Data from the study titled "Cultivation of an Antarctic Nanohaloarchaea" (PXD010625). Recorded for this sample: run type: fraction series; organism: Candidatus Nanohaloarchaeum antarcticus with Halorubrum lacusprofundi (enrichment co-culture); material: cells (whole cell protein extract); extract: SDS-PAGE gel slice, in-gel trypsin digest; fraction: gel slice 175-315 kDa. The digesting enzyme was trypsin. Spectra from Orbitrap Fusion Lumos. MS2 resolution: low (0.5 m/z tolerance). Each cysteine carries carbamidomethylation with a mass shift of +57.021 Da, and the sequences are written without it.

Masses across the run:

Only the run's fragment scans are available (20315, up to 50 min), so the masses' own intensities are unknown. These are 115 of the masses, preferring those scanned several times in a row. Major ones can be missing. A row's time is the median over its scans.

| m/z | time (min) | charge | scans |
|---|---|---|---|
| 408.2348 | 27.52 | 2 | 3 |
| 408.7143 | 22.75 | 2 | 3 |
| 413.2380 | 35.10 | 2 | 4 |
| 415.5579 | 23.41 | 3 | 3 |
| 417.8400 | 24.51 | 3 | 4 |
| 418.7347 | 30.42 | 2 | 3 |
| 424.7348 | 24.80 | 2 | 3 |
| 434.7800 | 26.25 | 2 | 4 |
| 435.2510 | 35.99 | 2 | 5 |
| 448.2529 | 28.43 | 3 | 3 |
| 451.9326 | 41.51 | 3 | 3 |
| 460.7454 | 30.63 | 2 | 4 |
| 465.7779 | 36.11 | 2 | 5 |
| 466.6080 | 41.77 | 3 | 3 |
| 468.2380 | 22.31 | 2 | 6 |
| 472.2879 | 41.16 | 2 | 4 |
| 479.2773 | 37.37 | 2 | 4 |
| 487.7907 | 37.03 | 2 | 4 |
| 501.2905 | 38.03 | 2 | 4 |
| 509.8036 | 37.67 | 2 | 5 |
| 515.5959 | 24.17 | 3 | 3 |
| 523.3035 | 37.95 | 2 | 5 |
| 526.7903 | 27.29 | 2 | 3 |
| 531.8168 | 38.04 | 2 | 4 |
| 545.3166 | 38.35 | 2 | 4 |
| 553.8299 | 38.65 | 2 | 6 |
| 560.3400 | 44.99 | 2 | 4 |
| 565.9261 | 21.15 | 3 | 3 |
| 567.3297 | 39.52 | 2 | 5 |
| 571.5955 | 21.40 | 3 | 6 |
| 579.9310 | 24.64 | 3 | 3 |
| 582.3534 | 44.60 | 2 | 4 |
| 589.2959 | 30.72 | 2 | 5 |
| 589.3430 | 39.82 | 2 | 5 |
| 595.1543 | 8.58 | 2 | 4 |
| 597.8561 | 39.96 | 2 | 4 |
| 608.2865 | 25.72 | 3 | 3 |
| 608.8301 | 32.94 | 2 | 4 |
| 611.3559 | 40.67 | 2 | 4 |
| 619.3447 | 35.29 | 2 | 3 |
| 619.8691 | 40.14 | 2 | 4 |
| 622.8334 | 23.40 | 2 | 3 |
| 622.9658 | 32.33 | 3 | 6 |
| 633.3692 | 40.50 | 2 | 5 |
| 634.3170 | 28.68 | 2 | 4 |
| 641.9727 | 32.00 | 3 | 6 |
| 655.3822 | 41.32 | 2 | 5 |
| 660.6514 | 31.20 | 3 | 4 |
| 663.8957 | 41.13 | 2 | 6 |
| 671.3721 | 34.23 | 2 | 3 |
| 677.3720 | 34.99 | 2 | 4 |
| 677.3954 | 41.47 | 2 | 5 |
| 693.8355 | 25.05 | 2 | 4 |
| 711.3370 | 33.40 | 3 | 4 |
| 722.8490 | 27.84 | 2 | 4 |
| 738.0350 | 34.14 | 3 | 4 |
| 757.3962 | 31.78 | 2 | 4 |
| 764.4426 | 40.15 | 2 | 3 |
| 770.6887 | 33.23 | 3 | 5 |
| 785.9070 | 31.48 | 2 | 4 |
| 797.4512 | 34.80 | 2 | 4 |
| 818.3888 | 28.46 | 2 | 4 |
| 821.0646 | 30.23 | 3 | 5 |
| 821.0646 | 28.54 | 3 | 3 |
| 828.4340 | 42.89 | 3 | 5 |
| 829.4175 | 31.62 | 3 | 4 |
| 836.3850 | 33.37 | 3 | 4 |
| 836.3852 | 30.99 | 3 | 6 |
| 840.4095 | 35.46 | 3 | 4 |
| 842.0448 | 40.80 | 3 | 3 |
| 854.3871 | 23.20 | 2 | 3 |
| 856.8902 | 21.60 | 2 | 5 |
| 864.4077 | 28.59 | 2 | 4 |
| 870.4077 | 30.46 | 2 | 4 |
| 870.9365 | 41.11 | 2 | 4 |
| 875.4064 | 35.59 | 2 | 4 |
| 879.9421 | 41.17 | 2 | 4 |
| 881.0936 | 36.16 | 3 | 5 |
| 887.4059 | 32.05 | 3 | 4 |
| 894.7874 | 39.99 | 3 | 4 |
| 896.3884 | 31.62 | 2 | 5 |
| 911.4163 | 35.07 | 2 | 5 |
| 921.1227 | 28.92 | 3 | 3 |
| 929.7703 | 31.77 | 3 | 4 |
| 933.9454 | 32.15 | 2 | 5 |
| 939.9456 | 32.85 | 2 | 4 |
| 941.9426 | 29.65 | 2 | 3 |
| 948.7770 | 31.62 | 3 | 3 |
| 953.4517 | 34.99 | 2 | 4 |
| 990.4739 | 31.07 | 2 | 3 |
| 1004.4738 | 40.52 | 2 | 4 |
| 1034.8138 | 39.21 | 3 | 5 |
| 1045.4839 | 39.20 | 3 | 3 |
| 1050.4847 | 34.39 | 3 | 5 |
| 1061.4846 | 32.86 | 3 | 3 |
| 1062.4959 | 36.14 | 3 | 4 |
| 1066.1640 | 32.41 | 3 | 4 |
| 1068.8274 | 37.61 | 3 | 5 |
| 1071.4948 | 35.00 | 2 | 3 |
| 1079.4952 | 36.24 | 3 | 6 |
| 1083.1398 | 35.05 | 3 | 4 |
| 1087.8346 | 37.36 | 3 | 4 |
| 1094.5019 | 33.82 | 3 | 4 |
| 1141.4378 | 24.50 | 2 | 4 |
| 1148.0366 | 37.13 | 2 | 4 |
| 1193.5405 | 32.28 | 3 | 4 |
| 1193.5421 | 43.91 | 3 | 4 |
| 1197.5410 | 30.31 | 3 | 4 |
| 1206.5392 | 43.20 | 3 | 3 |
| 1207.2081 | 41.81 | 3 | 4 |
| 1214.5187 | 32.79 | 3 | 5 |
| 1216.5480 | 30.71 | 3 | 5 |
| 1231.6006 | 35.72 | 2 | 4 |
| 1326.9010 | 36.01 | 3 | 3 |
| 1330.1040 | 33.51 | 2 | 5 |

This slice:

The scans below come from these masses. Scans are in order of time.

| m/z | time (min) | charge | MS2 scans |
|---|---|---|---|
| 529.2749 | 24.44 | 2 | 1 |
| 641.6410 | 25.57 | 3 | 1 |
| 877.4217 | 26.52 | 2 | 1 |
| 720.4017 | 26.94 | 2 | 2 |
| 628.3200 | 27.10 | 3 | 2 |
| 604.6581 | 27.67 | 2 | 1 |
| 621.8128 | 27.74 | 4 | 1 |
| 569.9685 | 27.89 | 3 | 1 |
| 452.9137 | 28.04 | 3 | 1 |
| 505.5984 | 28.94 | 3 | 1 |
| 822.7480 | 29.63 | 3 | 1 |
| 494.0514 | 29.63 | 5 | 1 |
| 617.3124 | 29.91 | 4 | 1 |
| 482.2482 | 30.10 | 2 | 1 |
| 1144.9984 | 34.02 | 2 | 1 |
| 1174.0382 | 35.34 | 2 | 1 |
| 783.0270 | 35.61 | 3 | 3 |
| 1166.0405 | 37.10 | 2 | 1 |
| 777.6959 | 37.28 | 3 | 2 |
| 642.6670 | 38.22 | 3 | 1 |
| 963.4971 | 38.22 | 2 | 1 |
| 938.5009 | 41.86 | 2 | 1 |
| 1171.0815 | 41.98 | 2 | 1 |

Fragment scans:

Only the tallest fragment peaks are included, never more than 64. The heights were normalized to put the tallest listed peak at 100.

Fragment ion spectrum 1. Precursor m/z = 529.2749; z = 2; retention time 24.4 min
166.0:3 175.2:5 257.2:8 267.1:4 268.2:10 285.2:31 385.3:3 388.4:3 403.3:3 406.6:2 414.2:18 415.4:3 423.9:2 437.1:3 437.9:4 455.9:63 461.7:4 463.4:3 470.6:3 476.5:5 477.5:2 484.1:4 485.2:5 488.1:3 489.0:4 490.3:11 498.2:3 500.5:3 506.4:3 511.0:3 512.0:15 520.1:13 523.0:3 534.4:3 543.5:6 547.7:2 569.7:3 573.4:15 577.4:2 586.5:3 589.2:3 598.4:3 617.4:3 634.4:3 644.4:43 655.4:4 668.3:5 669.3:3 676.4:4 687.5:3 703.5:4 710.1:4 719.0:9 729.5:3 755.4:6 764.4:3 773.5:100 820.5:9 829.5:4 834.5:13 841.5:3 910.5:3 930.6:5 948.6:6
Identified fragments:
* 175.2 = y1
* 403.3 = y3
* 573.4 = y5
* 644.4 = y6
* 773.5 = y7
* 910.5 = y8
* 455.9 = y8(2+)
* 285.2 = b2
* 414.2 = b3
* 485.2 = b4
* 655.4 = b6
* 385.3 = y3-18
* 755.4 = y7-18
* 267.1 = b2-18
* 268.2 = b2-17
* 257.2 = a2
* 520.1 = p-18(2+)
* 415.4 = b3 13C
Best hit: FHEAGLVER
Confidence: very high, 99%

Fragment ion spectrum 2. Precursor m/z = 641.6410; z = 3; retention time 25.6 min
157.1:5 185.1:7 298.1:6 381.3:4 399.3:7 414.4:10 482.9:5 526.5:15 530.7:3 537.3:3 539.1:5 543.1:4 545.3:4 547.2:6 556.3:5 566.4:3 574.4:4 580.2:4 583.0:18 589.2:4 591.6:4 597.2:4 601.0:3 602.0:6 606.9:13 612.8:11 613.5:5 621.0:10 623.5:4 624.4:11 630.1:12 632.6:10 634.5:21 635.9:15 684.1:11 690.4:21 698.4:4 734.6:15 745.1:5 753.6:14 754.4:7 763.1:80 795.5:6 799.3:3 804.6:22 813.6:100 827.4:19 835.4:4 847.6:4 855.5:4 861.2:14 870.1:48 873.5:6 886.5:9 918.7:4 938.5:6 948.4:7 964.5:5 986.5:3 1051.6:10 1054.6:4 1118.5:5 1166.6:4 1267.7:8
Identified fragments:
* 690.4 = y7
* 827.4 = y8
* 414.4 = y8(2+)
* 964.5 = y9
* 482.9 = y9(2+)
* 1051.6 = y10
* 526.5 = y10(2+)
* 1166.6 = y11
* 1267.7 = y12
* 634.5 = y12(2+)
* 684.1 = y13(2+)
* 734.6 = y14(2+)
* 763.1 = y15(2+)
* 813.6 = y16(2+)
* 870.1 = y17(2+)
* 918.7 = y18(2+)
* 612.8 = y18(3+)
* 185.1 = b2
* 298.1 = b3
* 399.3 = b4
* 804.6 = y16-18(2+)
* 861.2 = y17-18(2+)
* 606.9 = y18-18(3+)
* 381.3 = b4-18
* 635.9 = p-18(3+)
Best hit: SPLTGTVTDSHHGGWSGAR
Confidence: very high, 99%

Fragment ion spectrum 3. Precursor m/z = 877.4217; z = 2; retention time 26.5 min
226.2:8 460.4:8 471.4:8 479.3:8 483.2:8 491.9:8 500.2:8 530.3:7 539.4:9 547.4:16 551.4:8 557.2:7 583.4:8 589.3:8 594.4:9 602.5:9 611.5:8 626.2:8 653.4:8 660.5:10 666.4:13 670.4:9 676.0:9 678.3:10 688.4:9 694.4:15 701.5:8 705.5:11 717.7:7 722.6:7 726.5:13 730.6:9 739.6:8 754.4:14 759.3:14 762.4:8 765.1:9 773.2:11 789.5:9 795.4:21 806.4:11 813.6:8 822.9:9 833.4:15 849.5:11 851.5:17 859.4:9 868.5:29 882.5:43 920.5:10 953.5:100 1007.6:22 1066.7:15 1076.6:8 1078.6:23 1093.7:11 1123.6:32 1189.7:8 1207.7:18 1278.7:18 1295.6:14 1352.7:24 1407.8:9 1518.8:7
Identified fragments: none
Best hit: unknown

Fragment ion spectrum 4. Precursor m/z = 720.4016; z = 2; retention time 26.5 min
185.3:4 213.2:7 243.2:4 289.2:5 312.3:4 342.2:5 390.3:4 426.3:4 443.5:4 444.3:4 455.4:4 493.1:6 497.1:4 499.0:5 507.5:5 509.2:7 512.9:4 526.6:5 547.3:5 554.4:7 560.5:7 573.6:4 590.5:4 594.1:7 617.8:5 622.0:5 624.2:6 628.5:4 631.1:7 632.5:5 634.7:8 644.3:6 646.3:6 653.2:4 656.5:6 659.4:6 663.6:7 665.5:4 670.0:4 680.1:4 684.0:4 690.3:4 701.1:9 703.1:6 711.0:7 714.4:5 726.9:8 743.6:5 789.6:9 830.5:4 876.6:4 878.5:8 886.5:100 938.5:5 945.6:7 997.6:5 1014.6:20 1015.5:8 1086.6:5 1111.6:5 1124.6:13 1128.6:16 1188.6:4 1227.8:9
Identified fragments:
* 390.3 = y4
* 560.5 = y6
* 789.6 = y9
* 886.5 = y10
* 1014.6 = y11
* 1128.6 = y12
* 1227.8 = y13
* 213.2 = b2
* 312.3 = b3
* 426.3 = b4
* 554.4 = b5
* 714.4 = y8-18
* 997.6 = y11-17
* 1111.6 = y12-17
* 185.3 = a2
* 1015.5 = y11 13C
Best hit: LVVNQPGTAAVGSAR
Confidence: very high, 99%

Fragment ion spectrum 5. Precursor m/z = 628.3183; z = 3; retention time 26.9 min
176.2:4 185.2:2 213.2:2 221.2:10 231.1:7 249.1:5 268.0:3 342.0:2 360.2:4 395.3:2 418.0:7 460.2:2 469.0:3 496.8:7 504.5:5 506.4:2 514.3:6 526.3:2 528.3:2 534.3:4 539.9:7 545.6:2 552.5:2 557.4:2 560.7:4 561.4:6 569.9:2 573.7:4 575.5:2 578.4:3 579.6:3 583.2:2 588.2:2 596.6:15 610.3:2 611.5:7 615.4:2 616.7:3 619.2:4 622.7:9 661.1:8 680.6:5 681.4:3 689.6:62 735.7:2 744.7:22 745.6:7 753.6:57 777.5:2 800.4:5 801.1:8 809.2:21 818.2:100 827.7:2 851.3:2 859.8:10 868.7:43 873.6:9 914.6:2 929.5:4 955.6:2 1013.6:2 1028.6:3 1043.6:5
Identified fragments:
* 596.6 = y10(2+)
* 689.6 = y12(2+)
* 753.6 = y13(2+)
* 818.2 = y14(2+)
* 868.7 = y15(2+)
* 249.1 = b2
* 506.4 = b4
* 809.2 = y14-18(2+)
* 231.1 = b2-18
* 360.2 = b3-18
* 221.2 = a2
* 744.7 = y13-18(2+) or y13-17(2+)
* 859.8 = y15-18(2+) or y15-17(2+)
* 622.7 = p-18(3+)
Best hit: FTEQGEAIAEKYANRR
Confidence: very high, 99%

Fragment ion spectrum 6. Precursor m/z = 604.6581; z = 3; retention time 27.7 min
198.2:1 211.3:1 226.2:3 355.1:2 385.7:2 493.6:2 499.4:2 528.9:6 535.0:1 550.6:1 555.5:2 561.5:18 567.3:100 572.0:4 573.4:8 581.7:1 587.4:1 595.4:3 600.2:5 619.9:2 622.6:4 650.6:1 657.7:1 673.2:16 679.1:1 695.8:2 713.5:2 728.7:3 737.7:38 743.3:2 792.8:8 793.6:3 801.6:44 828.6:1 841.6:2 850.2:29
Identified fragments:
* 600.2 = y6
* 713.5 = y7
* 572.0 = y11(2+)
* 622.6 = y12(2+)
* 673.2 = y13(2+)
* 737.7 = y14(2+)
* 801.6 = y15(2+)
* 850.2 = y16(2+)
* 567.3 = y16(3+)
* 728.7 = y14-18(2+)
Best hit: IPQETTGTRDITGGLPR
Confidence: very high, 99%

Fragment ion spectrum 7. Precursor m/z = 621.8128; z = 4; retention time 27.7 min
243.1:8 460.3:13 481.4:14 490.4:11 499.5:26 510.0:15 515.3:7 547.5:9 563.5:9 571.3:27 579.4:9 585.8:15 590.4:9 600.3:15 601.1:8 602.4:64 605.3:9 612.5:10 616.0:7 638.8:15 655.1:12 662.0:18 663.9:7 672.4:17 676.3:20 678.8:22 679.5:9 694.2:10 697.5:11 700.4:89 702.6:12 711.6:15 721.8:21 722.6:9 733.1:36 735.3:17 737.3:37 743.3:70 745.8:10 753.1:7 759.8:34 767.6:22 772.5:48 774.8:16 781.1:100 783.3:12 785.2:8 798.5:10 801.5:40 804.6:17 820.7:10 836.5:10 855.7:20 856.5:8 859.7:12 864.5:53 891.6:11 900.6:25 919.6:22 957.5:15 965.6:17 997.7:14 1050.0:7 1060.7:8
Identified fragments:
* 515.3 = y4
* 602.4 = y5
* 772.5 = y7
* 919.6 = y8
* 510.0 = y9(2+)
* 767.6 = y14(2+)
* 957.5 = y17(2+)
* 700.4 = y19(3+)
* 743.3 = y20(3+)
* 781.1 = y21(3+)
* 733.1 = b14(2+)
Best hit: AALEAIDHKGDDLDVM[Oxidation]AVSDRPK isolated at M+2
Confidence: very high, 99%

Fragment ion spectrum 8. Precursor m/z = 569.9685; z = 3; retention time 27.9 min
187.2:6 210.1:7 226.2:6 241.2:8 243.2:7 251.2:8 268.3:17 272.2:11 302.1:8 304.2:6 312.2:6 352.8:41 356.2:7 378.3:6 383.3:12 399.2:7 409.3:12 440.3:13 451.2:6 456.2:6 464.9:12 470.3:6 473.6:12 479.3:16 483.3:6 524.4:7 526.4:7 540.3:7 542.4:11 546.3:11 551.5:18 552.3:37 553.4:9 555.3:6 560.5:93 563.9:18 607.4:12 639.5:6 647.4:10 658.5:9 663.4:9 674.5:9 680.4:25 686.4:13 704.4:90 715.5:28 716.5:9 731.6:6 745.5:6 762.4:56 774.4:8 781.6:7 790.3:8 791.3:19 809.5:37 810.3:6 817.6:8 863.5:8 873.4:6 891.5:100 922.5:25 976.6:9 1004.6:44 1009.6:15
Identified fragments:
* 378.3 = y4
* 479.3 = y5
* 607.4 = y6
* 304.2 = y6(2+)
* 704.4 = y7
* 352.8 = y7(2+)
* 817.6 = y8
* 409.3 = y8(2+)
* 399.2 = b3
* 546.3 = b4
* 647.4 = b5
* 762.4 = b6
* 891.5 = b7
* 1004.6 = b8
* 551.5 = b9(2+)
* 781.6 = b14(2+)
* 187.2 = y2-17
* 686.4 = y7-18
* 464.9 = y9-18(2+)
* 745.5 = b6-17
* 873.4 = b7-18
* 542.4 = b9-18(2+)
* 473.6 = b12(3+) or y9(2+)
Best hit: RIEFTDELPKTSSGK
Confidence: very high, 99%

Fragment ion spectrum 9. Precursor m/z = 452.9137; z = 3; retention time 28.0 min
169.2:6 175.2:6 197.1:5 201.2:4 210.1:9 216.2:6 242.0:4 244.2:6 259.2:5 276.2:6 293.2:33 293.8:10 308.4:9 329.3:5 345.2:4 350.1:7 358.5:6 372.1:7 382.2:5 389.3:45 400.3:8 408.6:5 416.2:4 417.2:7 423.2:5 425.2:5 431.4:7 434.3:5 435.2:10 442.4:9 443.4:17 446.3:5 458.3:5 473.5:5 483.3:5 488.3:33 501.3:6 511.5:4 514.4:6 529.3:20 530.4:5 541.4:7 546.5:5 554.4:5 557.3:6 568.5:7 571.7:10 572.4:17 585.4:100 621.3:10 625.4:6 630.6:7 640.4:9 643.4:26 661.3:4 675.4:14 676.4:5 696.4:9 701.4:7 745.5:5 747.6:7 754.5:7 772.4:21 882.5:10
Identified fragments:
* 175.2 = y1
* 276.2 = y2
* 389.3 = y3
* 488.3 = y4
* 585.4 = y5
* 293.2 = y5(2+)
* 557.3 = y10(2+)
* 244.2 = b2
* 501.3 = b4
* 572.4 = b5
* 643.4 = b6
* 772.4 = b7
* 435.2 = b8(2+)
* 541.4 = b10(2+)
* 259.2 = y2-17
* 696.4 = y6-18
* 483.3 = b4-18
* 625.4 = b6-18
* 216.2 = a2
Best hit: GWKEAAEPVLTR
Confidence: very high, 99%

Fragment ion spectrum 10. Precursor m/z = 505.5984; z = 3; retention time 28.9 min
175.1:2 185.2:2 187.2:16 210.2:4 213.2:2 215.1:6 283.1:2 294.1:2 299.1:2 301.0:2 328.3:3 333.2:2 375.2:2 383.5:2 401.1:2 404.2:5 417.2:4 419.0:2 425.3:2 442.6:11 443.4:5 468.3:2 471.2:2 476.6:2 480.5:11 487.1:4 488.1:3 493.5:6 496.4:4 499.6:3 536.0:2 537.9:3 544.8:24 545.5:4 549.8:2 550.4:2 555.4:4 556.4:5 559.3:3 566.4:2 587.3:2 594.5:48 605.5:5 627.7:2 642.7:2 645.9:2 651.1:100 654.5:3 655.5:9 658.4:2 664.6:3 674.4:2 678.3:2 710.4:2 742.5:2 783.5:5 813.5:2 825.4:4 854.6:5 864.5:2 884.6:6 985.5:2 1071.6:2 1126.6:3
Identified fragments:
* 175.1 = y1
* 559.3 = y5
* 480.5 = y8(2+)
* 544.8 = y9(2+)
* 594.5 = y10(2+)
* 651.1 = y11(2+)
* 215.1 = b2
* 328.3 = b3
* 556.4 = b5
* 187.2 = a2
Best hit: DVLVEERDAIAER
Confidence: very high, 99%

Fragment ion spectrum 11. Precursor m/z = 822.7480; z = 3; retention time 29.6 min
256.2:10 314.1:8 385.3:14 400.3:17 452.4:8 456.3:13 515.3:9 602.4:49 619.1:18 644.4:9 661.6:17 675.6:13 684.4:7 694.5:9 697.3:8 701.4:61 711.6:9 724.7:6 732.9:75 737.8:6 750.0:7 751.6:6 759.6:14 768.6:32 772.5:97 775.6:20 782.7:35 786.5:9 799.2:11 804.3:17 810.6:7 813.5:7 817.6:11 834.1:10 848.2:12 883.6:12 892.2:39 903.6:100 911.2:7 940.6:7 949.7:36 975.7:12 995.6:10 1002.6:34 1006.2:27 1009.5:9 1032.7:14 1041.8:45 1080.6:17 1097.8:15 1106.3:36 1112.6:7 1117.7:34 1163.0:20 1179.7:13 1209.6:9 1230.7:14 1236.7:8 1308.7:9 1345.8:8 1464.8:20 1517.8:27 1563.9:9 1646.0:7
Identified fragments:
* 400.3 = y3
* 515.3 = y4
* 602.4 = y5
* 701.4 = y6
* 772.5 = y7
* 903.6 = y8
* 452.4 = y8(2+)
* 1002.6 = y9
* 1117.7 = y10
* 1230.7 = y11
* 1345.8 = y12
* 1517.8 = y14
* 759.6 = y14(2+)
* 1646.0 = y15
* 892.2 = y16(2+)
* 1006.2 = y18(2+)
* 1041.8 = y19(2+)
* 1106.3 = y20(2+)
* 737.8 = y20(3+)
* 1163.0 = y21(2+)
* 775.6 = y21(3+)
* 799.2 = y22(3+)
* 256.2 = b3
* 385.3 = b4
* 456.3 = b5
* 684.4 = b7
* 1236.7 = b12
* 619.1 = b12(2+)
* 675.6 = b13(2+)
* 1464.8 = b14
* 732.9 = b14(2+)
* 1563.9 = b15
* 782.7 = b15(2+)
* 848.2 = b16(2+)
* 883.6 = b17(2+)
* 940.6 = y17-18(2+)
* 1032.7 = y19-18(2+)
* 949.7 = y17(2+) or b9
Best hit: AALEAIDHKGDDLDVMAVSDRPK
Confidence: very high, 99%

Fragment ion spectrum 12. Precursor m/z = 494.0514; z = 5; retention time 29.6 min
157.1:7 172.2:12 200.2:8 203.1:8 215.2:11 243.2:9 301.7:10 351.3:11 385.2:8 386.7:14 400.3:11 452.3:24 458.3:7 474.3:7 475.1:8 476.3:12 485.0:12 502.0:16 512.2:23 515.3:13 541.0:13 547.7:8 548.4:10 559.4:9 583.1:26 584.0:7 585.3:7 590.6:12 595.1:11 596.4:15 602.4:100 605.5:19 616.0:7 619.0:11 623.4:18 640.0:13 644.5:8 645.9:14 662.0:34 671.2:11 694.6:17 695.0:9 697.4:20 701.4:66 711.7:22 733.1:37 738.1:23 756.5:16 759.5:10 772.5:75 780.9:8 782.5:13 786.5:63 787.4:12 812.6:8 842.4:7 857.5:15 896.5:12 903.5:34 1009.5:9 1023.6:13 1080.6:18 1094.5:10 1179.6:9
The same neutral mass as scan 11, in a different charge state and at about the same time. Recurring here: that scan's y4, y5, y6, y7, y8, y8(2+), y14(2+) and y20(3+).
Identified fragments:
* 400.3 = y3
* 515.3 = y4
* 602.4 = y5
* 301.7 = y5(2+)
* 701.4 = y6
* 351.3 = y6(2+)
* 772.5 = y7
* 903.5 = y8
* 452.3 = y8(2+)
* 502.0 = y9(2+)
* 559.4 = y10(2+)
* 616.0 = y11(2+)
* 759.5 = y14(2+)
* 671.2 = y18(3+)
* 695.0 = y19(3+)
* 738.1 = y20(3+)
* 385.2 = b4
* 475.1 = b9(2+)
* 619.0 = b12(2+)
* 733.1 = b14(2+)
* 782.5 = b15(2+)
* 585.3 = y5-17
Best hit: AALEAIDHKGDDLDVMAVSDRPK
Confidence: very high, 99%

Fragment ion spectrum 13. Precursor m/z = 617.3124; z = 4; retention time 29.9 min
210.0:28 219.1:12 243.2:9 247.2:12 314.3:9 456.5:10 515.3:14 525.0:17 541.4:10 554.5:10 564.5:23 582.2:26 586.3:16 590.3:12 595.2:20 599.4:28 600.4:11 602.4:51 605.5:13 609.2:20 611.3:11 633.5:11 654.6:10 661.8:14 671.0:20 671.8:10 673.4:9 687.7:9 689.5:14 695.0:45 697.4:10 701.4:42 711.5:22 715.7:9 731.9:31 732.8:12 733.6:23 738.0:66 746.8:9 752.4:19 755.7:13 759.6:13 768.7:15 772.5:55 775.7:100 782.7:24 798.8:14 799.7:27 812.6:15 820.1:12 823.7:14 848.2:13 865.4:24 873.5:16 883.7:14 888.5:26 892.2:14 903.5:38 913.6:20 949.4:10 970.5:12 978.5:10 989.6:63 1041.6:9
The same neutral mass as scan 12, at another charge and at about the same time. The peaks in common include scan 12's y4, y5, y6, y7, y8, y14(2+), y19(3+) and y20(3+).
Identified fragments:
* 515.3 = y4
* 602.4 = y5
* 701.4 = y6
* 772.5 = y7
* 903.5 = y8
* 673.4 = y12(2+)
* 759.6 = y14(2+)
* 823.7 = y15(2+)
* 892.2 = y16(2+)
* 1041.6 = y19(2+)
* 695.0 = y19(3+)
* 738.0 = y20(3+)
* 775.7 = y21(3+)
* 782.7 = b15(2+)
* 848.2 = b16(2+)
* 989.6 = b10-17
* 949.4 = b9 or y17(2+)
Best hit: AALEAIDHKGDDLDVMAVSDRPK
Confidence: very high, 99%

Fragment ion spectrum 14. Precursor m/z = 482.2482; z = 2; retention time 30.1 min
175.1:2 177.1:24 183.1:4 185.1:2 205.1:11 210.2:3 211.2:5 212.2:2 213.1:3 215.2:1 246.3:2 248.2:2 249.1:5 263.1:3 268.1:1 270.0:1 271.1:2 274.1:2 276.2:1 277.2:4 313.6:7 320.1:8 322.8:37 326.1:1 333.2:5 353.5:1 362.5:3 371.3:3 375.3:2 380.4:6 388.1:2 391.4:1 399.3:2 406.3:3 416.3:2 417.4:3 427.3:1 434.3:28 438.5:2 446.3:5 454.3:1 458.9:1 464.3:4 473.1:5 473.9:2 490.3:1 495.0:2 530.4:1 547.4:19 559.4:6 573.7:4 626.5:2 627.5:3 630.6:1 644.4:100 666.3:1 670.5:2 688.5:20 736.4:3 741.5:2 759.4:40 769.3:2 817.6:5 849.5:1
Identified fragments:
* 333.2 = y3
* 434.3 = y4
* 547.4 = y5
* 644.4 = y6
* 322.8 = y6(2+)
* 759.4 = y7
* 380.4 = y7(2+)
* 205.1 = b2
* 320.1 = b3
* 177.1 = a2
Best hit: GFDPLTSAR
Confidence: very high, 99%

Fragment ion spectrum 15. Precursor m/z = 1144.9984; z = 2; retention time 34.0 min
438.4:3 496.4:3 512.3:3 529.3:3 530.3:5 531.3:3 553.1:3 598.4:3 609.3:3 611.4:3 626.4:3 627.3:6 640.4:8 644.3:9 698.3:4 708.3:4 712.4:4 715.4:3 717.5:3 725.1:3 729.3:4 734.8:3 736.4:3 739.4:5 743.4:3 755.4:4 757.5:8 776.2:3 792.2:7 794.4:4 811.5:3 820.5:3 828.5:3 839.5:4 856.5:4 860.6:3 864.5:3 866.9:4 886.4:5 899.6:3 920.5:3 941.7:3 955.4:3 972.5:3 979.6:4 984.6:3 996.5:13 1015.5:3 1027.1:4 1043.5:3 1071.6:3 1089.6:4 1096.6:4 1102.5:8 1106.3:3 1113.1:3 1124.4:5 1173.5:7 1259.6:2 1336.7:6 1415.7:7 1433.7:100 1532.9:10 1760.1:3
Identified fragments:
* 438.4 = y4
* 640.4 = y6
* 755.4 = y7
* 886.4 = y8
* 1015.5 = y9
* 1102.5 = y10
* 1173.5 = y11
* 1336.7 = y12
* 1433.7 = y13
* 717.5 = y13(2+)
* 1532.9 = y14
* 530.3 = b5
* 644.3 = b6
* 757.5 = b7
* 856.5 = b8
* 1415.7 = y13-18
* 512.3 = b5-18
* 626.4 = b6-18
* 627.3 = b6-17
* 739.4 = b7-18
* 839.5 = b8-17
* 729.3 = a7
* 828.5 = a8
Best hit: LDDGENLVPYASEMDSDGAYK
Confidence: very high, 99%

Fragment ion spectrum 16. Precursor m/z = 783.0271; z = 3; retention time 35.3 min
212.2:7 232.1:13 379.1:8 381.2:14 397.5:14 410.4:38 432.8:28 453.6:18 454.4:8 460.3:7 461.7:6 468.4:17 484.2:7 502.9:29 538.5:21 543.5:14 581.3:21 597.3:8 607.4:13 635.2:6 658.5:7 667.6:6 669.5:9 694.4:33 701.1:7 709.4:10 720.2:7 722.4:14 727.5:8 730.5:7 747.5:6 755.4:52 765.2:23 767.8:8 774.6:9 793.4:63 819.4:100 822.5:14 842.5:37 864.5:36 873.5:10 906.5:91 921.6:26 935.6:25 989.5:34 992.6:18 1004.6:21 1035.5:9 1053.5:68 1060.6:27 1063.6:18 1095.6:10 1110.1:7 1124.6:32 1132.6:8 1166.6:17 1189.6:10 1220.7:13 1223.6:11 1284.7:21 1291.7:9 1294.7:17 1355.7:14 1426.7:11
Identified fragments:
* 232.1 = y2
* 460.3 = y4
* 607.4 = y5
* 722.4 = y6
* 819.4 = y7
* 410.4 = y7(2+)
* 906.5 = y8
* 1053.5 = y9
* 1124.6 = y10
* 1284.7 = y11
* 1355.7 = y12
* 1426.7 = y13
* 1110.1 = y21(2+)
* 709.4 = b8
* 822.5 = b9
* 921.6 = b10
* 992.6 = b11
* 1063.6 = b12
* 1223.6 = b13
* 1294.7 = b14
* 765.2 = b16(2+)
* 1035.5 = y9-18
* 669.5 = y12-18(2+)
* 935.6 = b19-18(2+)
Best hit: GAPPADAELVAACAFSPDM[Oxidation]VEGR
Confidence: very high, 99%

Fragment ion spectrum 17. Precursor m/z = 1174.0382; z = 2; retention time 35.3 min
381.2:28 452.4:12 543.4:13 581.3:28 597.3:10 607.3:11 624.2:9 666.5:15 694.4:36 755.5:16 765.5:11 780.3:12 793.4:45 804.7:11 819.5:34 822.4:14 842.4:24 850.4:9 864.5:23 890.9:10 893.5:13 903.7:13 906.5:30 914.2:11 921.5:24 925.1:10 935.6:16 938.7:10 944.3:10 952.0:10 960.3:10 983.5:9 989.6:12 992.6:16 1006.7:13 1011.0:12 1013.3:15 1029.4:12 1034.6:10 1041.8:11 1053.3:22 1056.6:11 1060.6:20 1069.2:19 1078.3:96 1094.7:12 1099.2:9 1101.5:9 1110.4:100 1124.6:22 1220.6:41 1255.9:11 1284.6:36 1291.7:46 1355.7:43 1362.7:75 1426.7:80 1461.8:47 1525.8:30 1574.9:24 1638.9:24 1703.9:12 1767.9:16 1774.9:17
Same neutral mass as scan 16, at another charge and at about the same time. Recurring here: scan 16's y5, y7, y8, y10, y11, y12, y13 and y21(2+).
Identified fragments:
* 607.3 = y5
* 819.5 = y7
* 906.5 = y8
* 1124.6 = y10
* 1284.6 = y11
* 1355.7 = y12
* 1426.7 = y13
* 1525.8 = y14
* 1638.9 = y15
* 1767.9 = y16
* 1013.3 = y19(2+)
* 1110.4 = y21(2+)
* 822.4 = b9
* 921.5 = b10
* 992.6 = b11
* 903.7 = b10-18
* 893.5 = a10
Best hit: GAPPADAELVAACAFSPDM[Oxidation]VEGR
Confidence: very high, 99%

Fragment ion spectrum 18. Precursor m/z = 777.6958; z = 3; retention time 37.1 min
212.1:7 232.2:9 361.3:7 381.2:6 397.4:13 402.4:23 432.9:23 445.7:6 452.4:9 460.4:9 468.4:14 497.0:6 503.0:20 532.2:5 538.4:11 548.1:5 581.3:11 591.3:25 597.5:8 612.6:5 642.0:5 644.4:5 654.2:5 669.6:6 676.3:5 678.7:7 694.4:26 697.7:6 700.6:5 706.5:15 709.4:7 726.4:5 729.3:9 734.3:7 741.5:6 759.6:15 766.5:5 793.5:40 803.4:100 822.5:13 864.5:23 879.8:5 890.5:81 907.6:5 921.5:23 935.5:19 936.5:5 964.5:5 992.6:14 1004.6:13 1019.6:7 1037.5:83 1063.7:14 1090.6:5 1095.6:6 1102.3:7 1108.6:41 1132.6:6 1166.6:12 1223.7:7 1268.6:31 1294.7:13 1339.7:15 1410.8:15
Against scan 16, the neutral mass is about 15.99 Da lighter. Shared peaks include that scan's b9, b10, b11, b12, b13, b14, y2 and y4. Moved by the same mass, divided by the ion's charge: that scan's y5 to 591.3, y6 to 706.5, y7 to 803.4, y7(2+) to 402.4, y8 to 890.5.
Identified fragments:
* 232.2 = y2
* 361.3 = y3
* 460.4 = y4
* 591.3 = y5
* 706.5 = y6
* 803.4 = y7
* 402.4 = y7(2+)
* 890.5 = y8
* 445.7 = y8(2+)
* 1037.5 = y9
* 1108.6 = y10
* 1268.6 = y11
* 1339.7 = y12
* 1410.8 = y13
* 1102.3 = y21(2+)
* 709.4 = b8
* 822.5 = b9
* 921.5 = b10
* 992.6 = b11
* 497.0 = b11(2+)
* 1063.7 = b12
* 1223.7 = b13
* 612.6 = b13(2+)
* 1294.7 = b14
* 1019.6 = y9-18
* 1090.6 = y10-18
Best hit: GAPPADAELVAACAFSPDMVEGR
Confidence: very high, 99%

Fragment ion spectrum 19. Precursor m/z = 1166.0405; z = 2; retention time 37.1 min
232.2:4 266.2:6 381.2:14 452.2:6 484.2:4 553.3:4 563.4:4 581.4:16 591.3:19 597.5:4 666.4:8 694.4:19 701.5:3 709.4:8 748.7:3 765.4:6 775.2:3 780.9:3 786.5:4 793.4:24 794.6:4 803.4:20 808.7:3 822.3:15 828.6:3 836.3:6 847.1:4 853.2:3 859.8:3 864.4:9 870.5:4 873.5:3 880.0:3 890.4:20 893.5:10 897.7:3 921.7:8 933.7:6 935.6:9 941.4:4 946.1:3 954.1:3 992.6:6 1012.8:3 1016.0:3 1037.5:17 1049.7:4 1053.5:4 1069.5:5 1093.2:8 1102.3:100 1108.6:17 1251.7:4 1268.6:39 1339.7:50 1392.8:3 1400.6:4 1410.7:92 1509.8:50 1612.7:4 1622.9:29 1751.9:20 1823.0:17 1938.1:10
Same neutral mass as scan 18, at another charge and at about the same time. Recurring here: that scan's y7, y8, y9, y10, y11, y12, y13 and y21(2+).
Identified fragments:
* 232.2 = y2
* 591.3 = y5
* 803.4 = y7
* 890.4 = y8
* 1037.5 = y9
* 1108.6 = y10
* 1268.6 = y11
* 1339.7 = y12
* 1410.7 = y13
* 1509.8 = y14
* 1622.9 = y15
* 1751.9 = y16
* 1823.0 = y17
* 1938.1 = y18
* 1102.3 = y21(2+)
* 709.4 = b8
* 822.3 = b9
* 921.7 = b10
* 992.6 = b11
* 786.5 = y7-17
* 873.5 = y8-17
* 1251.7 = y11-17
* 1392.8 = y13-18
* 1093.2 = y21-18(2+)
* 563.4 = b7-17
* 893.5 = a10
Best hit: GAPPADAELVAACAFSPDMVEGR
Confidence: very high, 99%

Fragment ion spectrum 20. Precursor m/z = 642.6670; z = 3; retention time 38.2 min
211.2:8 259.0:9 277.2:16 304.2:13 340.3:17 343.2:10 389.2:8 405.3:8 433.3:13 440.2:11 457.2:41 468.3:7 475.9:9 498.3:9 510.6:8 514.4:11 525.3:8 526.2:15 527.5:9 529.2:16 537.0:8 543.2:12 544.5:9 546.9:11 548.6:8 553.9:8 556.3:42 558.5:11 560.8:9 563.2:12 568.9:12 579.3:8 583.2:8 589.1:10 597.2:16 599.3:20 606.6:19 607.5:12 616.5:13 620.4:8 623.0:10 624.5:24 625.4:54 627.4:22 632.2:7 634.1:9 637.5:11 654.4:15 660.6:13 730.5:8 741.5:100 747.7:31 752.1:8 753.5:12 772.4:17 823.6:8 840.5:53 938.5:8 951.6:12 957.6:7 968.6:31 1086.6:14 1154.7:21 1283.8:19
Identified fragments:
* 343.2 = y3
* 457.2 = y4
* 556.3 = y5
* 627.4 = y6
* 741.5 = y7
* 840.5 = y8
* 968.6 = y9
* 1154.7 = y10
* 1283.8 = y11
* 747.7 = y13(2+)
* 304.2 = b3
* 433.3 = b4
* 772.4 = b7
* 1086.6 = b9
* 951.6 = y9-17
* 625.4 = b6-18
* 405.3 = a4
Best hit: GVFEPLEWQVNAVNAPR
Confidence: very high, 99%

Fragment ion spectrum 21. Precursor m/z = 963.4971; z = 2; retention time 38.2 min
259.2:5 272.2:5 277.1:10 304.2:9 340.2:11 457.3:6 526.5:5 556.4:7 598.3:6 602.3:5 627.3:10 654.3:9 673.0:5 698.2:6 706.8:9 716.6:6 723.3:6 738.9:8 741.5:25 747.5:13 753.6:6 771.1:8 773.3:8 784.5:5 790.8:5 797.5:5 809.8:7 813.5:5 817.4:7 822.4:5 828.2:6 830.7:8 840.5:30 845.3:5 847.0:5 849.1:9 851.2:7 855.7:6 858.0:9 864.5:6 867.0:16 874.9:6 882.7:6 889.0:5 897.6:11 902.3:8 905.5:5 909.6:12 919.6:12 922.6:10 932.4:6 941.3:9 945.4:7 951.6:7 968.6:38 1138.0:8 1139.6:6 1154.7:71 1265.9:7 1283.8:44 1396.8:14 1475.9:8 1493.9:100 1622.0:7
The same neutral mass as scan 20, at another charge and at about the same time. Shared peaks include that scan's y5, y6, y7, y8, y9, y10, y11 and y13(2+).
Identified fragments:
* 272.2 = y2
* 457.3 = y4
* 556.4 = y5
* 627.3 = y6
* 741.5 = y7
* 840.5 = y8
* 968.6 = y9
* 1154.7 = y10
* 1283.8 = y11
* 1396.8 = y12
* 1493.9 = y13
* 747.5 = y13(2+)
* 304.2 = b3
* 951.6 = y9-17
* 1475.9 = y13-18
Best hit: GVFEPLEWQVNAVNAPR
Confidence: very high, 99%

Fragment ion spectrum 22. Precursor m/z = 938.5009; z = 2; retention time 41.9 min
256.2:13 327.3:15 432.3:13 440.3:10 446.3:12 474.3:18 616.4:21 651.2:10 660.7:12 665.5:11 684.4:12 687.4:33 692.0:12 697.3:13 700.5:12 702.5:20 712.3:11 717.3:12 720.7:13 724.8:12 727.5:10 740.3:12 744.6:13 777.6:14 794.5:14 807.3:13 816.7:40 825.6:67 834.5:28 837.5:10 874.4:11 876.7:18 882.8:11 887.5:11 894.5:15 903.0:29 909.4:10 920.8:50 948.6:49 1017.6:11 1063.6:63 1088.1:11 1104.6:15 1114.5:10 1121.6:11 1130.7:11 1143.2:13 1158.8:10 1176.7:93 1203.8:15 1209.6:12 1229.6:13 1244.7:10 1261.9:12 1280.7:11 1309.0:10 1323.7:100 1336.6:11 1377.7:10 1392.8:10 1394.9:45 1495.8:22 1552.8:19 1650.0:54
Identified fragments:
* 432.3 = y3
* 616.4 = y5
* 687.4 = y6
* 834.5 = y7
* 948.6 = y8
* 1063.6 = y9
* 1176.7 = y10
* 1323.7 = y11
* 1394.9 = y12
* 1495.8 = y13
* 1552.8 = y14
* 1650.0 = y15
* 825.6 = y15(2+)
* 700.5 = b7
* 1377.7 = y12-17
Best hit: LIPGTAFLDNFAALQER
Confidence: very high, 99%

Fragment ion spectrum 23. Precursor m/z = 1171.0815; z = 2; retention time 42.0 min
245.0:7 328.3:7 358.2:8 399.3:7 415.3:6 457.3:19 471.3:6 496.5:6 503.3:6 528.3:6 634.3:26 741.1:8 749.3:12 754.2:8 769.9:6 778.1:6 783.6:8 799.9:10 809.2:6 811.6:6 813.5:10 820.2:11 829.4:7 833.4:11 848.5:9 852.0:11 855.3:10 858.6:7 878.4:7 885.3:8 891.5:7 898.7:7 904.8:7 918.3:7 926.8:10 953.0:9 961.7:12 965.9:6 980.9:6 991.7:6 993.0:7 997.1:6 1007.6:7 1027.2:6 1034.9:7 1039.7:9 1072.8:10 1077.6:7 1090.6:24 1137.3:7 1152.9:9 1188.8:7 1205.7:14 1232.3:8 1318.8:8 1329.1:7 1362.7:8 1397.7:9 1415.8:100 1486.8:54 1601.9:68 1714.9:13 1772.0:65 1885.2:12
Identified fragments:
* 503.3 = y4
* 634.3 = y5
* 749.3 = y6
* 848.5 = y7
* 961.7 = y8
* 1090.6 = y9
* 1205.7 = y10
* 1318.8 = y11
* 1415.8 = y12
* 1486.8 = y13
* 1601.9 = y14
* 1714.9 = y15
* 1772.0 = y16
* 1885.2 = y17
* 1007.6 = y18(2+)
* 328.3 = b3
* 457.3 = b4
* 358.2 = y3-17
* 1188.8 = y10-17
* 1397.7 = y12-18
* 1362.7 = b13-18
* 898.7 = a9
Best hit: LVDEIGIDAPLDELVDMQAER
Confidence: very high, 99%

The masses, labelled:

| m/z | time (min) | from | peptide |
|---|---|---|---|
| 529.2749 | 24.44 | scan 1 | FHEAGLVER |
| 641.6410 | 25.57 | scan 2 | SPLTGTVTDSHHGGWSGAR |
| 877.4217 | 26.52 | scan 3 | unknown |
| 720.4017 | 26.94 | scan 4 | LVVNQPGTAAVGSAR |
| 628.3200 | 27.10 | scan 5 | FTEQGEAIAEKYANRR |
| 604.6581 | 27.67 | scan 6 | IPQETTGTRDITGGLPR |
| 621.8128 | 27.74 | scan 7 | AALEAIDHKGDDLDVM[Oxidation]AVSDRPK isolated at M+2 |
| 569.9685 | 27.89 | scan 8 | RIEFTDELPKTSSGK |
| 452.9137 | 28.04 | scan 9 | GWKEAAEPVLTR |
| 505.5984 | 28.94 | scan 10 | DVLVEERDAIAER |
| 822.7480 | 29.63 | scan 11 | AALEAIDHKGDDLDVMAVSDRPK |
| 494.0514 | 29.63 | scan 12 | AALEAIDHKGDDLDVMAVSDRPK |
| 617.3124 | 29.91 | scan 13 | AALEAIDHKGDDLDVMAVSDRPK |
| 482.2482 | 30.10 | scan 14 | GFDPLTSAR |
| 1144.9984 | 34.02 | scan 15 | LDDGENLVPYASEMDSDGAYK |
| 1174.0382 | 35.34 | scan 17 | GAPPADAELVAACAFSPDM[Oxidation]VEGR |
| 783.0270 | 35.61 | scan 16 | GAPPADAELVAACAFSPDM[Oxidation]VEGR |
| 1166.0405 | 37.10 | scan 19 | GAPPADAELVAACAFSPDMVEGR |
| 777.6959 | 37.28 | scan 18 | GAPPADAELVAACAFSPDMVEGR |
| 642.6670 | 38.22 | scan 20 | GVFEPLEWQVNAVNAPR |
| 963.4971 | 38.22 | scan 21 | GVFEPLEWQVNAVNAPR |
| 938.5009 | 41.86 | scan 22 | LIPGTAFLDNFAALQER |
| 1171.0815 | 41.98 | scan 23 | LVDEIGIDAPLDELVDMQAER |